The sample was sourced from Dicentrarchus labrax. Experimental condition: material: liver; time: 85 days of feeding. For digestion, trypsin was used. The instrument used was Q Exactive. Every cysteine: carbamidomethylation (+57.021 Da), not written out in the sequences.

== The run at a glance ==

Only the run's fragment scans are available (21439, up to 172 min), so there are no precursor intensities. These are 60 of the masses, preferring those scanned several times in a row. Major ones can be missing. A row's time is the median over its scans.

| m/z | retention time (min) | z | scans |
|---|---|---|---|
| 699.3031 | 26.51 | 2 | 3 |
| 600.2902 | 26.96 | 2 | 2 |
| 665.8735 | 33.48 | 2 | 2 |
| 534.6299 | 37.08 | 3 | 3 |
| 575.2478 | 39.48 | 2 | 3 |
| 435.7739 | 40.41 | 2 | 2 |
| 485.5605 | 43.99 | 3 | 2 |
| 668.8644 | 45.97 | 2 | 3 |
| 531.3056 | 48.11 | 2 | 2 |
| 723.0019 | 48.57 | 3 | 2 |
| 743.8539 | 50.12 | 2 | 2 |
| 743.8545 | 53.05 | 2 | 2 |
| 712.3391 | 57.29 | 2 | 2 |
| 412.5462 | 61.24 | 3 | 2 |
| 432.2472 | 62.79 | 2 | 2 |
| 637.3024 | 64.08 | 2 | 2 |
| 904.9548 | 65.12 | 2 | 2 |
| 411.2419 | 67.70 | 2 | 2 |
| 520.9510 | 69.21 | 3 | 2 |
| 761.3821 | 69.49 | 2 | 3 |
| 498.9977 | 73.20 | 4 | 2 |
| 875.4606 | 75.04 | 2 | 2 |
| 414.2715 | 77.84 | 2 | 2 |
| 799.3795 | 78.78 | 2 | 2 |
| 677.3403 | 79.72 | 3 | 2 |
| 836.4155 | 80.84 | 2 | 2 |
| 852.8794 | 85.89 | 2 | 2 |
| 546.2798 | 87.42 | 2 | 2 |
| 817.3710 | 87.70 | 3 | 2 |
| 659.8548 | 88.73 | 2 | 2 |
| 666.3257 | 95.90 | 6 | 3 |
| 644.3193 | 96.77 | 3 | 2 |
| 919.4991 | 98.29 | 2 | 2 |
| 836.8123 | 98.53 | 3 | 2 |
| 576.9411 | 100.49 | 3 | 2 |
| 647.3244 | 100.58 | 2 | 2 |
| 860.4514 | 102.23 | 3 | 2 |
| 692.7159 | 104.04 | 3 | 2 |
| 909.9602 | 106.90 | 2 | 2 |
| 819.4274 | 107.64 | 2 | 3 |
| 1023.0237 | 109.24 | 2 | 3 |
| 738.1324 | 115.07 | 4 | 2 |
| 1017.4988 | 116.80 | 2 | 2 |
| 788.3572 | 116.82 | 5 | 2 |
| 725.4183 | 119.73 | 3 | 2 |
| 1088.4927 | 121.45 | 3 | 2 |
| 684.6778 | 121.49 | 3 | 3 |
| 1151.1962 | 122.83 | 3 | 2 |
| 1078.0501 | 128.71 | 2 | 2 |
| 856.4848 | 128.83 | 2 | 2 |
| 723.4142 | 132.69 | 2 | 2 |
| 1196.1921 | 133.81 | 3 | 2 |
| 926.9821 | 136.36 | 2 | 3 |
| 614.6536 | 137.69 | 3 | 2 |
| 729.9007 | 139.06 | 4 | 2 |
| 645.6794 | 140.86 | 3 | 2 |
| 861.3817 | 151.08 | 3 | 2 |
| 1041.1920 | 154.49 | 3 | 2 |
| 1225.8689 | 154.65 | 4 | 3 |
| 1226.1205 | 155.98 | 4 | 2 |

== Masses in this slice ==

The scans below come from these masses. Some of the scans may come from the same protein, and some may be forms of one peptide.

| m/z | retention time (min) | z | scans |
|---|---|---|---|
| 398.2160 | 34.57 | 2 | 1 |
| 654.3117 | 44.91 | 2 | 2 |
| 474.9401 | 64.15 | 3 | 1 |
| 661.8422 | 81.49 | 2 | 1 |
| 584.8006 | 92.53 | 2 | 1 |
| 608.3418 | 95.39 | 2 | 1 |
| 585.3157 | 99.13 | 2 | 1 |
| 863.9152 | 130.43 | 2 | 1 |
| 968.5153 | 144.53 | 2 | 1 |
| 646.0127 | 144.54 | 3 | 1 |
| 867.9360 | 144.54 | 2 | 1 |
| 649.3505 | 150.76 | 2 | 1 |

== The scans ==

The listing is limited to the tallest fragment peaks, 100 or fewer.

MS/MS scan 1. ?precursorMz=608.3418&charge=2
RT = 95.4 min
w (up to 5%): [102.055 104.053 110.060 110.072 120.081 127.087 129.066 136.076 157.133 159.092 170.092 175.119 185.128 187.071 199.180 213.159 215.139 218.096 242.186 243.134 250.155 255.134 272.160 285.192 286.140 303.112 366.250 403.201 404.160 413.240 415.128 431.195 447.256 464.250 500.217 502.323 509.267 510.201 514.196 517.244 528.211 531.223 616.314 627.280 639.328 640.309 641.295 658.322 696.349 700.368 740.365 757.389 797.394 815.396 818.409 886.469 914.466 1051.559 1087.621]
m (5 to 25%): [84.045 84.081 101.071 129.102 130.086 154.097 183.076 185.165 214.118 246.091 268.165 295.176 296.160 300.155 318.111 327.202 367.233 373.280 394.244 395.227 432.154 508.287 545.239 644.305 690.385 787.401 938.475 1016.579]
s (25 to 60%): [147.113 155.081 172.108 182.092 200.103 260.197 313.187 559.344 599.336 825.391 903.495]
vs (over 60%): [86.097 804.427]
Assigned peaks:
- y1+ +K, 147.113
- y2+ +L, 260.197
- y3+ +I, 373.280
- y4+ +E, 502.323
- y5+ +G, 559.344
- y6+ +M, 690.385
- y7+ +N, 804.427
- y8+ +V, 903.495
- y9+ +L, 1016.579
- y10+ +A, 1087.621
- b2+ +QA, 200.103
- b3+ +L, 313.187
- y1-H2O+, 129.102
- y1-NH3+, 130.086
- y2-H2O+, 242.186
- y7-NH3+, 787.401
- y8-NH3+, 886.469
- b2-H2O+, 182.092
- b2-NH3+, 183.076
- b3-H2O+, 295.176
- b3-NH3+, 296.160
- b4-H2O+, 394.244
- b4-NH3+, 395.227
- b5-H2O+, 508.287
- b5-NH3+, 509.267
- b6-H2O+, 639.328
- b6-NH3+, 640.309
- b7-H2O+, 696.349
- b8-H2O+, 825.391
- b9-H2O+, 938.475
- b10-H2O+, 1051.559
- a1+, 101.071
- a2+, 172.108
- a3+, 285.192
- prec-H2O++, 599.336
- internal-AL-CO, 157.133
- internal-AL, 185.128
- internal-LV-CO, 185.165
- internal-GE, 187.071
- internal-LV, 213.159
- internal-VN, 214.118
- internal-EI-CO, 215.139
- internal-NM-CO, 218.096
- internal-EI, 243.134
- internal-NM, 246.091
- internal-GEI, 300.155
- internal-NMG, 303.112
- internal-MGE, 318.111
- internal-LVN, 327.202
- internal-GEIL, 413.240
- internal-MGEI, 431.195
- internal-NMGE, 432.154
- Imm-E-H2O, 84.045
- Imm-K-NH3, 84.081
- Imm-L/I, 86.097
- Imm-E, 102.055
- Imm-M, 104.053
Interpretation: QALVNMGEILK
Conf.: confident, 99%
From: 2-iminobutanoate/2-iminopropanoate deaminase (LOC127366406, A0A8C4DVH9)

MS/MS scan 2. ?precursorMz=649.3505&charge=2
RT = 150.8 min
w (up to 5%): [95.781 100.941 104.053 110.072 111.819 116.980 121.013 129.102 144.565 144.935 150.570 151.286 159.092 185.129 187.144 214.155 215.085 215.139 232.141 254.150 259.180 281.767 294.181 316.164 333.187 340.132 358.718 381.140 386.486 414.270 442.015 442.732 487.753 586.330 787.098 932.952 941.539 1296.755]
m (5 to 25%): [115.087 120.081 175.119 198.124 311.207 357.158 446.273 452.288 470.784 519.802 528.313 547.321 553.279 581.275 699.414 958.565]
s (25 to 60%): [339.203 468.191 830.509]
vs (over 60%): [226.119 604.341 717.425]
Assigned peaks: none
Interpretation: no peptide assigned

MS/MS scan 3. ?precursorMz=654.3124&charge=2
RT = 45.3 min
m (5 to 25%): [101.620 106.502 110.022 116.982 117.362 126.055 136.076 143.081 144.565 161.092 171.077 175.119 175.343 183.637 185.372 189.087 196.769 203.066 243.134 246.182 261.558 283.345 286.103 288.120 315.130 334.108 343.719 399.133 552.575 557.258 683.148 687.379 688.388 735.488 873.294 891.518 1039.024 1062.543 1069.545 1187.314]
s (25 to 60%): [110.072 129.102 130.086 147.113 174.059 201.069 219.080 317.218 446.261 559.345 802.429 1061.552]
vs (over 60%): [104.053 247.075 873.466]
Assigned peaks:
- y1+ +K, 147.113
- y2+ +V, 246.182
- y3+ +A, 317.218
- y4+ +E, 446.261
- y5+ +I, 559.345
- y6+ +E, 688.388
- y7+ +N, 802.429
- y8+ +A, 873.466
- y10+ +ST, 1061.552
- b2+ +MD, 247.075
- b3+ +S, 334.108
- y1-H2O+, 129.102
- y1-NH3+, 130.086
- a2+, 219.080
- internal-ST-CO, 161.092
- internal-ST-H2O, 171.077
- internal-ST, 189.087
- internal-DS, 203.066
- internal-EI, 243.134
- internal-ANE, 315.130
- Imm-M, 104.053
Interpretation: MDSTANEIEAVK
Conf.: confident, 99%
From: Protein disulfide-isomerase (PDI, U3LS30)

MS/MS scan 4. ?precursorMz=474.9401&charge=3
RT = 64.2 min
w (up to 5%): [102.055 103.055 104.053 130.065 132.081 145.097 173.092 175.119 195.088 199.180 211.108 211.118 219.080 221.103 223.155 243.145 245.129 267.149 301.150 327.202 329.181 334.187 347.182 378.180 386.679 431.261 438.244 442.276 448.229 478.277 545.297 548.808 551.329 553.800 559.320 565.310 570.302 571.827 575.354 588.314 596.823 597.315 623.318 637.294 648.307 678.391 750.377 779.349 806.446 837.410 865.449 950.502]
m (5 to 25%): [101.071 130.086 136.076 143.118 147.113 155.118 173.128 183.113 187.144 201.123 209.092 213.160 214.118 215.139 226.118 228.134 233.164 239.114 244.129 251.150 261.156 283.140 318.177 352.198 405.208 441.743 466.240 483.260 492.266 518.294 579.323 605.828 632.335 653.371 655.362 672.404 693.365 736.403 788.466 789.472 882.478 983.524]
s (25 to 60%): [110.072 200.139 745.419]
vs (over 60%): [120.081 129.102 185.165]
Assigned peaks:
- y1+ +K, 147.113
- y2+ +N, 261.156
- y3+ +G, 318.177
- y4+ +S, 405.208
- y5+ +L, 518.294
- y6+ +N, 632.335
- y7+ +L, 745.419
- y8+ +H, 882.478
- y8++, 441.743
- y9+ +T, 983.524
- y9++, 492.266
- y10++ +L, 548.808
- y11++ +N, 605.828
- y12++ +V, 655.362
- b2+ +LV, 213.160
- b3+ +N, 327.202
- b6+ +LTH, 678.391
- y1-H2O+, 129.102
- y1-NH3+, 130.086
- y2-H2O+, 243.145
- y2-NH3+, 244.129
- y3-NH3+, 301.150
- y8-NH3+, 865.449
- y9-H2O++, 483.260
- y11-H2O++, 596.823
- y11-NH3++, 597.315
- a2+, 185.165
- internal-LS-CO, 173.128
- internal-LS-H2O, 183.113
- internal-LT-CO, 187.144
- internal-NL-CO, 200.139
- internal-LS, 201.123
- internal-TH-CO, 211.118
- internal-VN, 214.118
- internal-LT, 215.139
- internal-TH-H2O, 221.103
- internal-HL-CO, 223.155
- internal-NL, 228.134
- internal-TH, 239.114
- internal-HL, 251.150
- internal-NLT, 329.181
- internal-LTH-H2O, 334.187
- internal-LTH, 352.198
- internal-NLTH, 466.240
- internal-HLNL, 478.277
- Imm-H, 110.072
Interpretation: LVNLTHLNLSGNK
Conf.: confident, 99%
From: Acidic leucine-rich nuclear phosphoprotein 32 family member (LOC127359619, A0A8C4E3Q3)

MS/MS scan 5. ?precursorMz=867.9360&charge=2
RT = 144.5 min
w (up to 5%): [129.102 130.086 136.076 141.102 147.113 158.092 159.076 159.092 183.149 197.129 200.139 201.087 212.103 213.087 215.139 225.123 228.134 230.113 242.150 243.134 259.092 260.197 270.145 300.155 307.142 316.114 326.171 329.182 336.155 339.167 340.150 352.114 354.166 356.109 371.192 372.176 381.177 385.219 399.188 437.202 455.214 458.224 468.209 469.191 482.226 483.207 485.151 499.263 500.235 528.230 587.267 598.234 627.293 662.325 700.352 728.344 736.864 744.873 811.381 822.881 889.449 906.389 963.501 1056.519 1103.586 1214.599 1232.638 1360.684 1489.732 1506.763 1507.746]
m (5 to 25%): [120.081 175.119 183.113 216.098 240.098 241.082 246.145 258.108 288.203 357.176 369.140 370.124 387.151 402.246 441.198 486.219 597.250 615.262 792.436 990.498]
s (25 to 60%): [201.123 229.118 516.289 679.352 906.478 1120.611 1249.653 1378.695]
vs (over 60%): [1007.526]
Assigned peaks:
- y1+ +R, 175.119
- y2+ +I, 288.203
- y3+ +N, 402.246
- y4+ +N, 516.289
- y5+ +Y, 679.352
- y6+ +L, 792.436
- y7+ +N, 906.478
- y8+ +T, 1007.526
- y9+ +I, 1120.611
- y10+ +E, 1249.653
- y11+ +E, 1378.695
- y12+ +Q, 1506.763
- b2+ +DL, 229.118
- b3+ +Q, 357.176
- b4+ +E, 486.219
- b5+ +E, 615.262
- b6+ +I, 728.344
- b9+ +TNL, 1056.519
- y1-NH3+, 158.092
- y3-NH3+, 385.219
- y4-NH3+, 499.263
- y5-NH3+, 662.325
- y7-NH3+, 889.449
- y8-NH3+, 990.498
- y9-NH3+, 1103.586
- y11-H2O+, 1360.684
- y12-NH3+, 1489.732
- y12-H2O++, 744.873
- b3-H2O+, 339.167
- b3-NH3+, 340.150
- b4-H2O+, 468.209
- b4-NH3+, 469.191
- b5-H2O+, 597.250
- b5-NH3+, 598.234
- b7-H2O+, 811.381
- a2+, 201.123
- a3+, 329.182
- a4+, 458.224
- a5+, 587.267
- a6+, 700.352
- internal-IT-H2O, 197.129
- internal-NL-CO, 200.139
- internal-IT, 215.139
- internal-TN, 216.098
- internal-EI-H2O, 225.123
- internal-NL, 228.134
- internal-QE-CO, 230.113
- internal-QE-H2O, 240.098
- internal-EE-H2O, 241.082
- internal-LQ, 242.150
- internal-EI, 243.134
- internal-QE, 258.108
- internal-EE, 259.092
- internal-EEI-H2O, 354.166
- internal-QEE-H2O, 369.140
- internal-LQE, 371.192
- internal-EEI, 372.176
- internal-QEE, 387.151
- internal-LQEE, 500.235
- Imm-Y, 136.076
Interpretation: DLQEEITNLYNNIR
Conf.: confident, 99%
From: E3 UFM1-protein ligase 1 (ufl1, A0A8C4GM53)

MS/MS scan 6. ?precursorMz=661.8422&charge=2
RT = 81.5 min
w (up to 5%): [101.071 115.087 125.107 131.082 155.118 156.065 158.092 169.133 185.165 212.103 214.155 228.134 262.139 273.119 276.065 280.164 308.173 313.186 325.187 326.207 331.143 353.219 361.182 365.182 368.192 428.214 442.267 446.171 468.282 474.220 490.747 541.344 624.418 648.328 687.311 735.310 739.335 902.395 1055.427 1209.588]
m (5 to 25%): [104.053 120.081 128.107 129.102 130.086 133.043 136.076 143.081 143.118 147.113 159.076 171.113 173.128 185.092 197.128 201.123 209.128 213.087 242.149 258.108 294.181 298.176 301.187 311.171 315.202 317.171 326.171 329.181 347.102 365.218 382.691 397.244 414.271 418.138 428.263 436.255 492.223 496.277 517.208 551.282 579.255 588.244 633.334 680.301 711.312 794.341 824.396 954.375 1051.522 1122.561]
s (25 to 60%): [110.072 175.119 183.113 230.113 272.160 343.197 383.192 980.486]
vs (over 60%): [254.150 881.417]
Assigned peaks:
- y1+ +K, 147.113
- y2+ +F, 294.181
- y3+ +A, 365.218
- y4+ +A, 436.255
- y5+ +D, 551.282
- y6+ +C, 711.312
- y7+ +L, 824.396
- y8+ +G, 881.417
- y9+ +V, 980.486
- y9++, 490.747
- y10+ +A, 1051.522
- y11+ +A, 1122.561
- y12+ +S, 1209.588
- b2+ +LS, 201.123
- b3+ +A, 272.160
- b4+ +A, 343.197
- b5+ +V, 442.267
- y1-H2O+, 129.102
- y1-NH3+, 130.086
- b2-H2O+, 183.113
- b3-H2O+, 254.150
- b4-H2O+, 325.187
- a2+, 173.128
- a4+, 315.202
- a5+, 414.271
- internal-AA-CO, 115.087
- internal-SA-CO, 131.082
- internal-AA, 143.081
- internal-AV-CO, 143.118
- internal-SA, 159.076
- internal-AV, 171.113
- internal-SAA-H2O, 212.103
- internal-AVG, 228.134
- internal-SAA, 230.113
- internal-AAV, 242.149
- internal-DAA, 258.108
- internal-CD, 276.065
- internal-SAAV, 329.181
- internal-GLC, 331.143
- internal-CDA, 347.102
- internal-CDAA, 418.138
- internal-GLCD, 446.171
- Imm-F, 120.081
- Imm-C(cam), 133.043
Interpretation: LSAAVGLCDAAFK
Conf.: confident, 99%
From: Valine--tRNA ligase (A0A8P4G0H1)

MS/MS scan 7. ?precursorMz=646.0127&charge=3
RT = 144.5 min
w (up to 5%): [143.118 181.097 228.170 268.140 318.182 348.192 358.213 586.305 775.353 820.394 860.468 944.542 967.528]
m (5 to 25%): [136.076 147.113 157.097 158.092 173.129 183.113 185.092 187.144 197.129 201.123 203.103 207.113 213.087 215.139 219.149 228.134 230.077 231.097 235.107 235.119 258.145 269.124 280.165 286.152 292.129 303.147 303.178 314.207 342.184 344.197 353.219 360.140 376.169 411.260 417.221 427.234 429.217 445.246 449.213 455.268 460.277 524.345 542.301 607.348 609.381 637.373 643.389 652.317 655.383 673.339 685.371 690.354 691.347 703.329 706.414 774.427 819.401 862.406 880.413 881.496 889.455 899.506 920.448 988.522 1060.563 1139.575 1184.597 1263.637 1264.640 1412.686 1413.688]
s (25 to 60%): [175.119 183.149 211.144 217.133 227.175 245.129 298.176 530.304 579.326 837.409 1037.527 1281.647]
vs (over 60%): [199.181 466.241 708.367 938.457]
Assigned peaks:
- y1+ +R, 175.119
- y2+ +Q, 303.178
- y3+ +Y, 466.241
- y4+ +L, 579.326
- y5+ +E, 708.367
- y6+ +E, 837.409
- y7+ +T, 938.457
- y8+ +V, 1037.527
- y9+ +F, 1184.597
- y10+ +P, 1281.647
- y11+ +M, 1412.686
- b2+ +LL, 227.175
- b3+ +S, 314.207
- b4+ +P, 411.260
- b5+ +I, 524.345
- b6+ +M, 655.383
- b8+ +PF, 899.506
- y1-NH3+, 158.092
- y2-NH3+, 286.152
- y3-NH3+, 449.213
- y5-H2O+, 690.354
- y5-NH3+, 691.347
- y6-H2O+, 819.401
- y7-H2O+, 920.448
- y10-H2O+, 1263.637
- b6-H2O+, 637.373
- b8-H2O+, 881.496
- a2+, 199.181
- internal-SP-CO, 157.097
- internal-LS-CO, 173.129
- internal-LS-H2O, 183.113
- internal-PI-CO, 183.149
- internal-SP, 185.092
- internal-LS, 201.123
- internal-TE-CO, 203.103
- internal-PI, 211.144
- internal-TE-H2O, 213.087
- internal-PF-CO, 217.133
- internal-TE, 231.097
- internal-PF, 245.129
- internal-LSP-H2O, 280.165
- internal-YQ, 292.129
- internal-LSP, 298.176
- internal-PIM, 342.184
- internal-PFV, 344.197
- internal-FVT, 348.192
- internal-TEE, 360.140
- internal-MPF, 376.169
- internal-SPIM, 429.217
- internal-PFVT, 445.246
- internal-PIMPF, 586.305
- internal-PIMPFV, 685.371
- internal-PFVTEE, 703.329
- Imm-Y, 136.076
- y10-H2O+ M+1, 1264.640
- y11+ M+1, 1413.688
Interpretation: LLSPIMPFVTEELYQR
Conf.: confident, 99%
From: Valine--tRNA ligase (A0A8P4G0H1)

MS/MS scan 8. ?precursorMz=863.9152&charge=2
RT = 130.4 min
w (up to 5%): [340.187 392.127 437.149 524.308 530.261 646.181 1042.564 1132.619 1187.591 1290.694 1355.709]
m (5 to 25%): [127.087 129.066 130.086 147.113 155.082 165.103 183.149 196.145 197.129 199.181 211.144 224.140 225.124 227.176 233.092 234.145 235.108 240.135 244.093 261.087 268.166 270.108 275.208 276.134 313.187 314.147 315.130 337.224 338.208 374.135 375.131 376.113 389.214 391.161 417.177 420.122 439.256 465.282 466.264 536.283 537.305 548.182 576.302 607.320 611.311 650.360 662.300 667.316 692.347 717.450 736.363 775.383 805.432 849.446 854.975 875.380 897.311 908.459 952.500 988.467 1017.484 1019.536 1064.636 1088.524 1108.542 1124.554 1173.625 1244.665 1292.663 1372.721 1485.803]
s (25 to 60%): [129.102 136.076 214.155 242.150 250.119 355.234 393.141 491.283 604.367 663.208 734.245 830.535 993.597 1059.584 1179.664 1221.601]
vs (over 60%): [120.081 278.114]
Assigned peaks:
- y1+ +K, 147.113
- y2+ +S, 234.145
- y6+, 692.347
- y7+ +L, 805.432
- y8+ +F, 952.500
- y10+ +GD, 1124.554
- y11+ +P, 1221.601
- b2+ +NY, 278.114
- b3+ +D, 393.141
- y1-H2O+, 129.102
- y1-NH3+, 130.086
- b2-NH3+, 261.087
- b3-H2O+, 375.131
- b3-NH3+, 376.113
- a2+, 250.119
- internal-LPG, 268.166
- internal-PGD, 270.108
- internal-PGDF, 417.177
- internal-PGDFL, 530.261
- Imm-F, 120.081
- Imm-Y, 136.076
Interpretation: NYDLPGDFLSEELSK
Conf.: confident, 99%
From: E3 UFM1-protein ligase 1 (ufl1, A0A8C4GM53)

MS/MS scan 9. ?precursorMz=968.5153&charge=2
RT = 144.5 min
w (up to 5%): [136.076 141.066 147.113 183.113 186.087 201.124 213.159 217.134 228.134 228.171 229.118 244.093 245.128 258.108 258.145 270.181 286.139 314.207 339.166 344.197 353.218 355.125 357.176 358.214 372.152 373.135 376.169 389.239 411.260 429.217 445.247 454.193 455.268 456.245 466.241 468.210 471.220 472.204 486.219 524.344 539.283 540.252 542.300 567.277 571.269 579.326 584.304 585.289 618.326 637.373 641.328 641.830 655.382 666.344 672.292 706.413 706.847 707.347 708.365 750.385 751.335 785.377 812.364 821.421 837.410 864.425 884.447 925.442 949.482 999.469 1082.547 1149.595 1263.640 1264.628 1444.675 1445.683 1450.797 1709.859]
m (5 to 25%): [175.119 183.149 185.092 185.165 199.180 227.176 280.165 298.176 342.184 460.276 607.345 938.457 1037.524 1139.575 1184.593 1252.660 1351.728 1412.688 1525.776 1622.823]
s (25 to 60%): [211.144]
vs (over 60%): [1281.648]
Same neutral mass as scan 7, in a different charge state and at about the same time. Shared peaks include that scan's y4+, y5+, y6+, y7+, y8+, y9+, y10+ and y11+.
Assigned peaks:
- y1+ +R, 175.119
- y3+ +YQ, 466.241
- y4+ +L, 579.326
- y5+ +E, 708.365
- y6+ +E, 837.410
- y7+ +T, 938.457
- y8+ +V, 1037.524
- y9+ +F, 1184.593
- y10+ +P, 1281.648
- y10++, 641.328
- y11+ +M, 1412.688
- y11++, 706.847
- y12+ +I, 1525.776
- y13+ +P, 1622.823
- y14+ +S, 1709.859
- b2+ +LL, 227.176
- b3+ +S, 314.207
- b4+ +P, 411.260
- b5+ +I, 524.344
- b6+ +M, 655.382
- y10-H2O+, 1263.640
- y10-NH3+, 1264.628
- b6-H2O+, 637.373
- a2+, 199.180
- internal-LS-H2O, 183.113
- internal-PI-CO, 183.149
- internal-SP, 185.092
- internal-LS, 201.124
- internal-PI, 211.144
- internal-PF-CO, 217.134
- internal-PF, 245.128
- internal-LSP-H2O, 280.165
- internal-LSP, 298.176
- internal-PIM, 342.184
- internal-PFV, 344.197
- internal-MPF, 376.169
- internal-SPIM, 429.217
- internal-PFVT, 445.247
- Imm-Y, 136.076
- y10++ M+1, 641.830
- y11++ M+1, 707.347
Interpretation: LLSPIMPFVTEELYQR
Conf.: confident, 99%
From: Valine--tRNA ligase (A0A8P4G0H1)

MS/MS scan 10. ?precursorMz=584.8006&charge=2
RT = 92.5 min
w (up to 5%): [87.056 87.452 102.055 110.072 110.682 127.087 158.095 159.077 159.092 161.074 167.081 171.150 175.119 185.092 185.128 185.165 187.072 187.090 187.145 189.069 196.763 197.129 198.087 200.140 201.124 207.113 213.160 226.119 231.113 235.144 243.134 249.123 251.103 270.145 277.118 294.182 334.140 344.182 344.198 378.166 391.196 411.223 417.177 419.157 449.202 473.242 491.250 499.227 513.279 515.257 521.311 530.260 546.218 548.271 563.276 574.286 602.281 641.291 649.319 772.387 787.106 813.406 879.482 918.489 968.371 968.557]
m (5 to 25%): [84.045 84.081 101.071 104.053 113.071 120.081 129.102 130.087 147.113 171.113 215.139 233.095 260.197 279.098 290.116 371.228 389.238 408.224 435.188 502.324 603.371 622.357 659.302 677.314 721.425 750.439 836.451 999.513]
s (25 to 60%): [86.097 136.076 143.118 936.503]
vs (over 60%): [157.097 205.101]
Assigned peaks:
- y1+ +K, 147.113
- y2+ +I, 260.197
- y3+ +E, 389.238
- y4+ +L, 502.324
- y5+ +T, 603.371
- y6+ +F, 750.439
- y7+ +E, 879.482
- y8+ +G, 936.503
- b2+ +TM, 233.095
- b3+ +G, 290.116
- b4+ +E, 419.157
- y1-H2O+, 129.102
- y1-NH3+, 130.087
- y3-H2O+, 371.228
- y8-H2O+, 918.489
- a2+, 205.101
- internal-GEF, 334.140
- internal-TLE, 344.182
- internal-EFT, 378.166
- internal-GEFT, 435.188
- internal-EFTL, 491.250
- Imm-E-H2O, 84.045
- Imm-K-NH3, 84.081
- Imm-L/I, 86.097
- Imm-E, 102.055
- Imm-M, 104.053
- Imm-F, 120.081
Interpretation: TMGEFTLEIK
Conf.: confident, 99%
From: ATP-binding cassette sub-family E member 1 (abce1, A0A8C4DTH6)
Probable co-eluting peptide: AVYDVTLNFK (2+, m/z 585.31): b2+ 171.113, y2+ 294.182, y3+ 408.224, b4+ 449.202, y4+ 521.311, b5+ 548.271, y5+ 622.357, b6+ 649.319, y6+ 721.425, y7+ 836.451, y8+ 999.513

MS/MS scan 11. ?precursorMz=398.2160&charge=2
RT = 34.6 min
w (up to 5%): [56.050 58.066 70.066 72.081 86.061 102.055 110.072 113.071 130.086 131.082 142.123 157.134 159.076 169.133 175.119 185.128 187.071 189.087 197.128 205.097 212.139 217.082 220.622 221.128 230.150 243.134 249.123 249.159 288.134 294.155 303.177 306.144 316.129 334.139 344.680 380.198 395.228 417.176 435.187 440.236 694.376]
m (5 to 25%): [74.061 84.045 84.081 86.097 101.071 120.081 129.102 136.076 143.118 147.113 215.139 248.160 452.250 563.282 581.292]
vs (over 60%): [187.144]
Assigned peaks:
- y1+ +K, 147.113
- y2+ +T, 248.160
- y3+ +F, 395.228
- y4+ +G, 452.250
- y5+ +E, 581.292
- y6+ +L, 694.376
- b2+ +TL, 215.139
- y1-H2O+, 129.102
- y1-NH3+, 130.086
- y2-H2O+, 230.150
- y5-H2O+, 563.282
- b2-H2O+, 197.128
- a1+, 74.061
- a2+, 187.144
- internal-EG-CO, 159.076
- internal-EG, 187.071
- internal-GF, 205.097
- internal-FT-CO, 221.128
- internal-LE, 243.134
- internal-FT, 249.123
- internal-GFT-H2O, 288.134
- internal-GFT, 306.144
- internal-EGF-H2O, 316.129
- internal-EGF, 334.139
- internal-EGFT, 435.187
- Imm-E-H2O, 84.045
- Imm-K-NH3, 84.081
- Imm-L/I, 86.097
- Imm-E, 102.055
- Imm-F, 120.081
Interpretation: TLEGFTK
Conf.: confident, 99%
From: Protein disulfide-isomerase (PDI, U3LS30)

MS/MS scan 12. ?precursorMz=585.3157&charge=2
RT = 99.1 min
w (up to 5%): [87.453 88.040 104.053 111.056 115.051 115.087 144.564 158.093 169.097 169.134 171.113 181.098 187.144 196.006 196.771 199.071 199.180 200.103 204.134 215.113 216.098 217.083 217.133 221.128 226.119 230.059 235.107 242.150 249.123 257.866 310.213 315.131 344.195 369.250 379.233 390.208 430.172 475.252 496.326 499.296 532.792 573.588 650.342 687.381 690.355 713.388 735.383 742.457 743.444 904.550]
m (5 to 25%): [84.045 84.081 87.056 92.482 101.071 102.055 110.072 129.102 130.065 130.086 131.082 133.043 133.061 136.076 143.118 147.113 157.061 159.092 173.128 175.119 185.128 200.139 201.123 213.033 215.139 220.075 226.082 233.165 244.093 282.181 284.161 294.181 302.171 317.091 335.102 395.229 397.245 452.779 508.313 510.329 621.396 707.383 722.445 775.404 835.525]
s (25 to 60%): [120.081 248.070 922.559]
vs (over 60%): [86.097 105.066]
Assigned peaks:
- y1+ +K, 147.113
- y2+ +F, 294.181
- y3+ +T, 395.229
- y4+ +L, 508.313
- y5+ +L, 621.396
- y6+ +T, 722.445
- y7+ +L, 835.525
- y8+ +S, 922.559
- b2+ +SC, 248.070
- b3+ +S, 335.102
- b7+, 775.404
- y1-H2O+, 129.102
- y1-NH3+, 130.086
- y8-H2O+, 904.550
- y8-H2O++, 452.779
- y9-H2O++, 532.792
- b2-H2O+, 230.059
- b3-H2O+, 317.091
- b4-H2O+, 430.172
- a2+, 220.075
- internal-SLT-H2O, 284.161
- internal-SLT, 302.171
- Imm-K-NH3, 84.081
- Imm-L/I, 86.097
- Imm-F, 120.081
- Imm-C(cam), 133.043
Interpretation: SCSLTLLTFK
Conf.: confident, 99%
From: Large ribosomal subunit protein mL39 (mrpl39, A0A8C4GY68)

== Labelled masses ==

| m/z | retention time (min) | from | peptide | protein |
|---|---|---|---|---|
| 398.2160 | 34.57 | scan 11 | TLEGFTK | PDI |
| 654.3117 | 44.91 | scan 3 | MDSTANEIEAVK | PDI |
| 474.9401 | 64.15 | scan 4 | LVNLTHLNLSGNK | Acidic leucine-rich nuclear phosphoprotein 32 family member (A0A8C4E3Q3) |
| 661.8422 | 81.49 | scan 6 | LSAAVGLCDAAFK | Valine--tRNA ligase (A0A8P4G0H1) |
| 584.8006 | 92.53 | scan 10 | TMGEFTLEIK | abce1 |
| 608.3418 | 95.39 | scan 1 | QALVNMGEILK | 2-iminobutanoate/2-iminopropanoate deaminase (A0A8C4DVH9) |
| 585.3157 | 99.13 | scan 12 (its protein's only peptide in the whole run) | SCSLTLLTFK | mrpl39 (rests on one peptide) |
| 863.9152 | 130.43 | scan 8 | NYDLPGDFLSEELSK | ufl1 |
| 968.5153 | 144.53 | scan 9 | LLSPIMPFVTEELYQR | Valine--tRNA ligase (A0A8P4G0H1) |
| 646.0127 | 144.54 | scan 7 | LLSPIMPFVTEELYQR | Valine--tRNA ligase (A0A8P4G0H1) |
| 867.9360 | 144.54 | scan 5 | DLQEEITNLYNNIR | ufl1 |
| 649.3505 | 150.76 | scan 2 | unknown | - |

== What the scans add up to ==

- Scans 3 and 11: 2 peptides of Protein disulfide-isomerase (PDI, U3LS30). These scans cover residues 423-434 and 460-466 of its 513 residues.
- Scans 5 and 8: 2 peptides of E3 UFM1-protein ligase 1 (ufl1, A0A8C4GM53). These scans cover residues 145-159 and 542-555 of its 797 residues.
- Scans 6, 7 and 9: 2 peptides of Valine--tRNA ligase (A0A8P4G0H1). These scans cover residues 983-995 and 1056-1071 of its 1262 residues.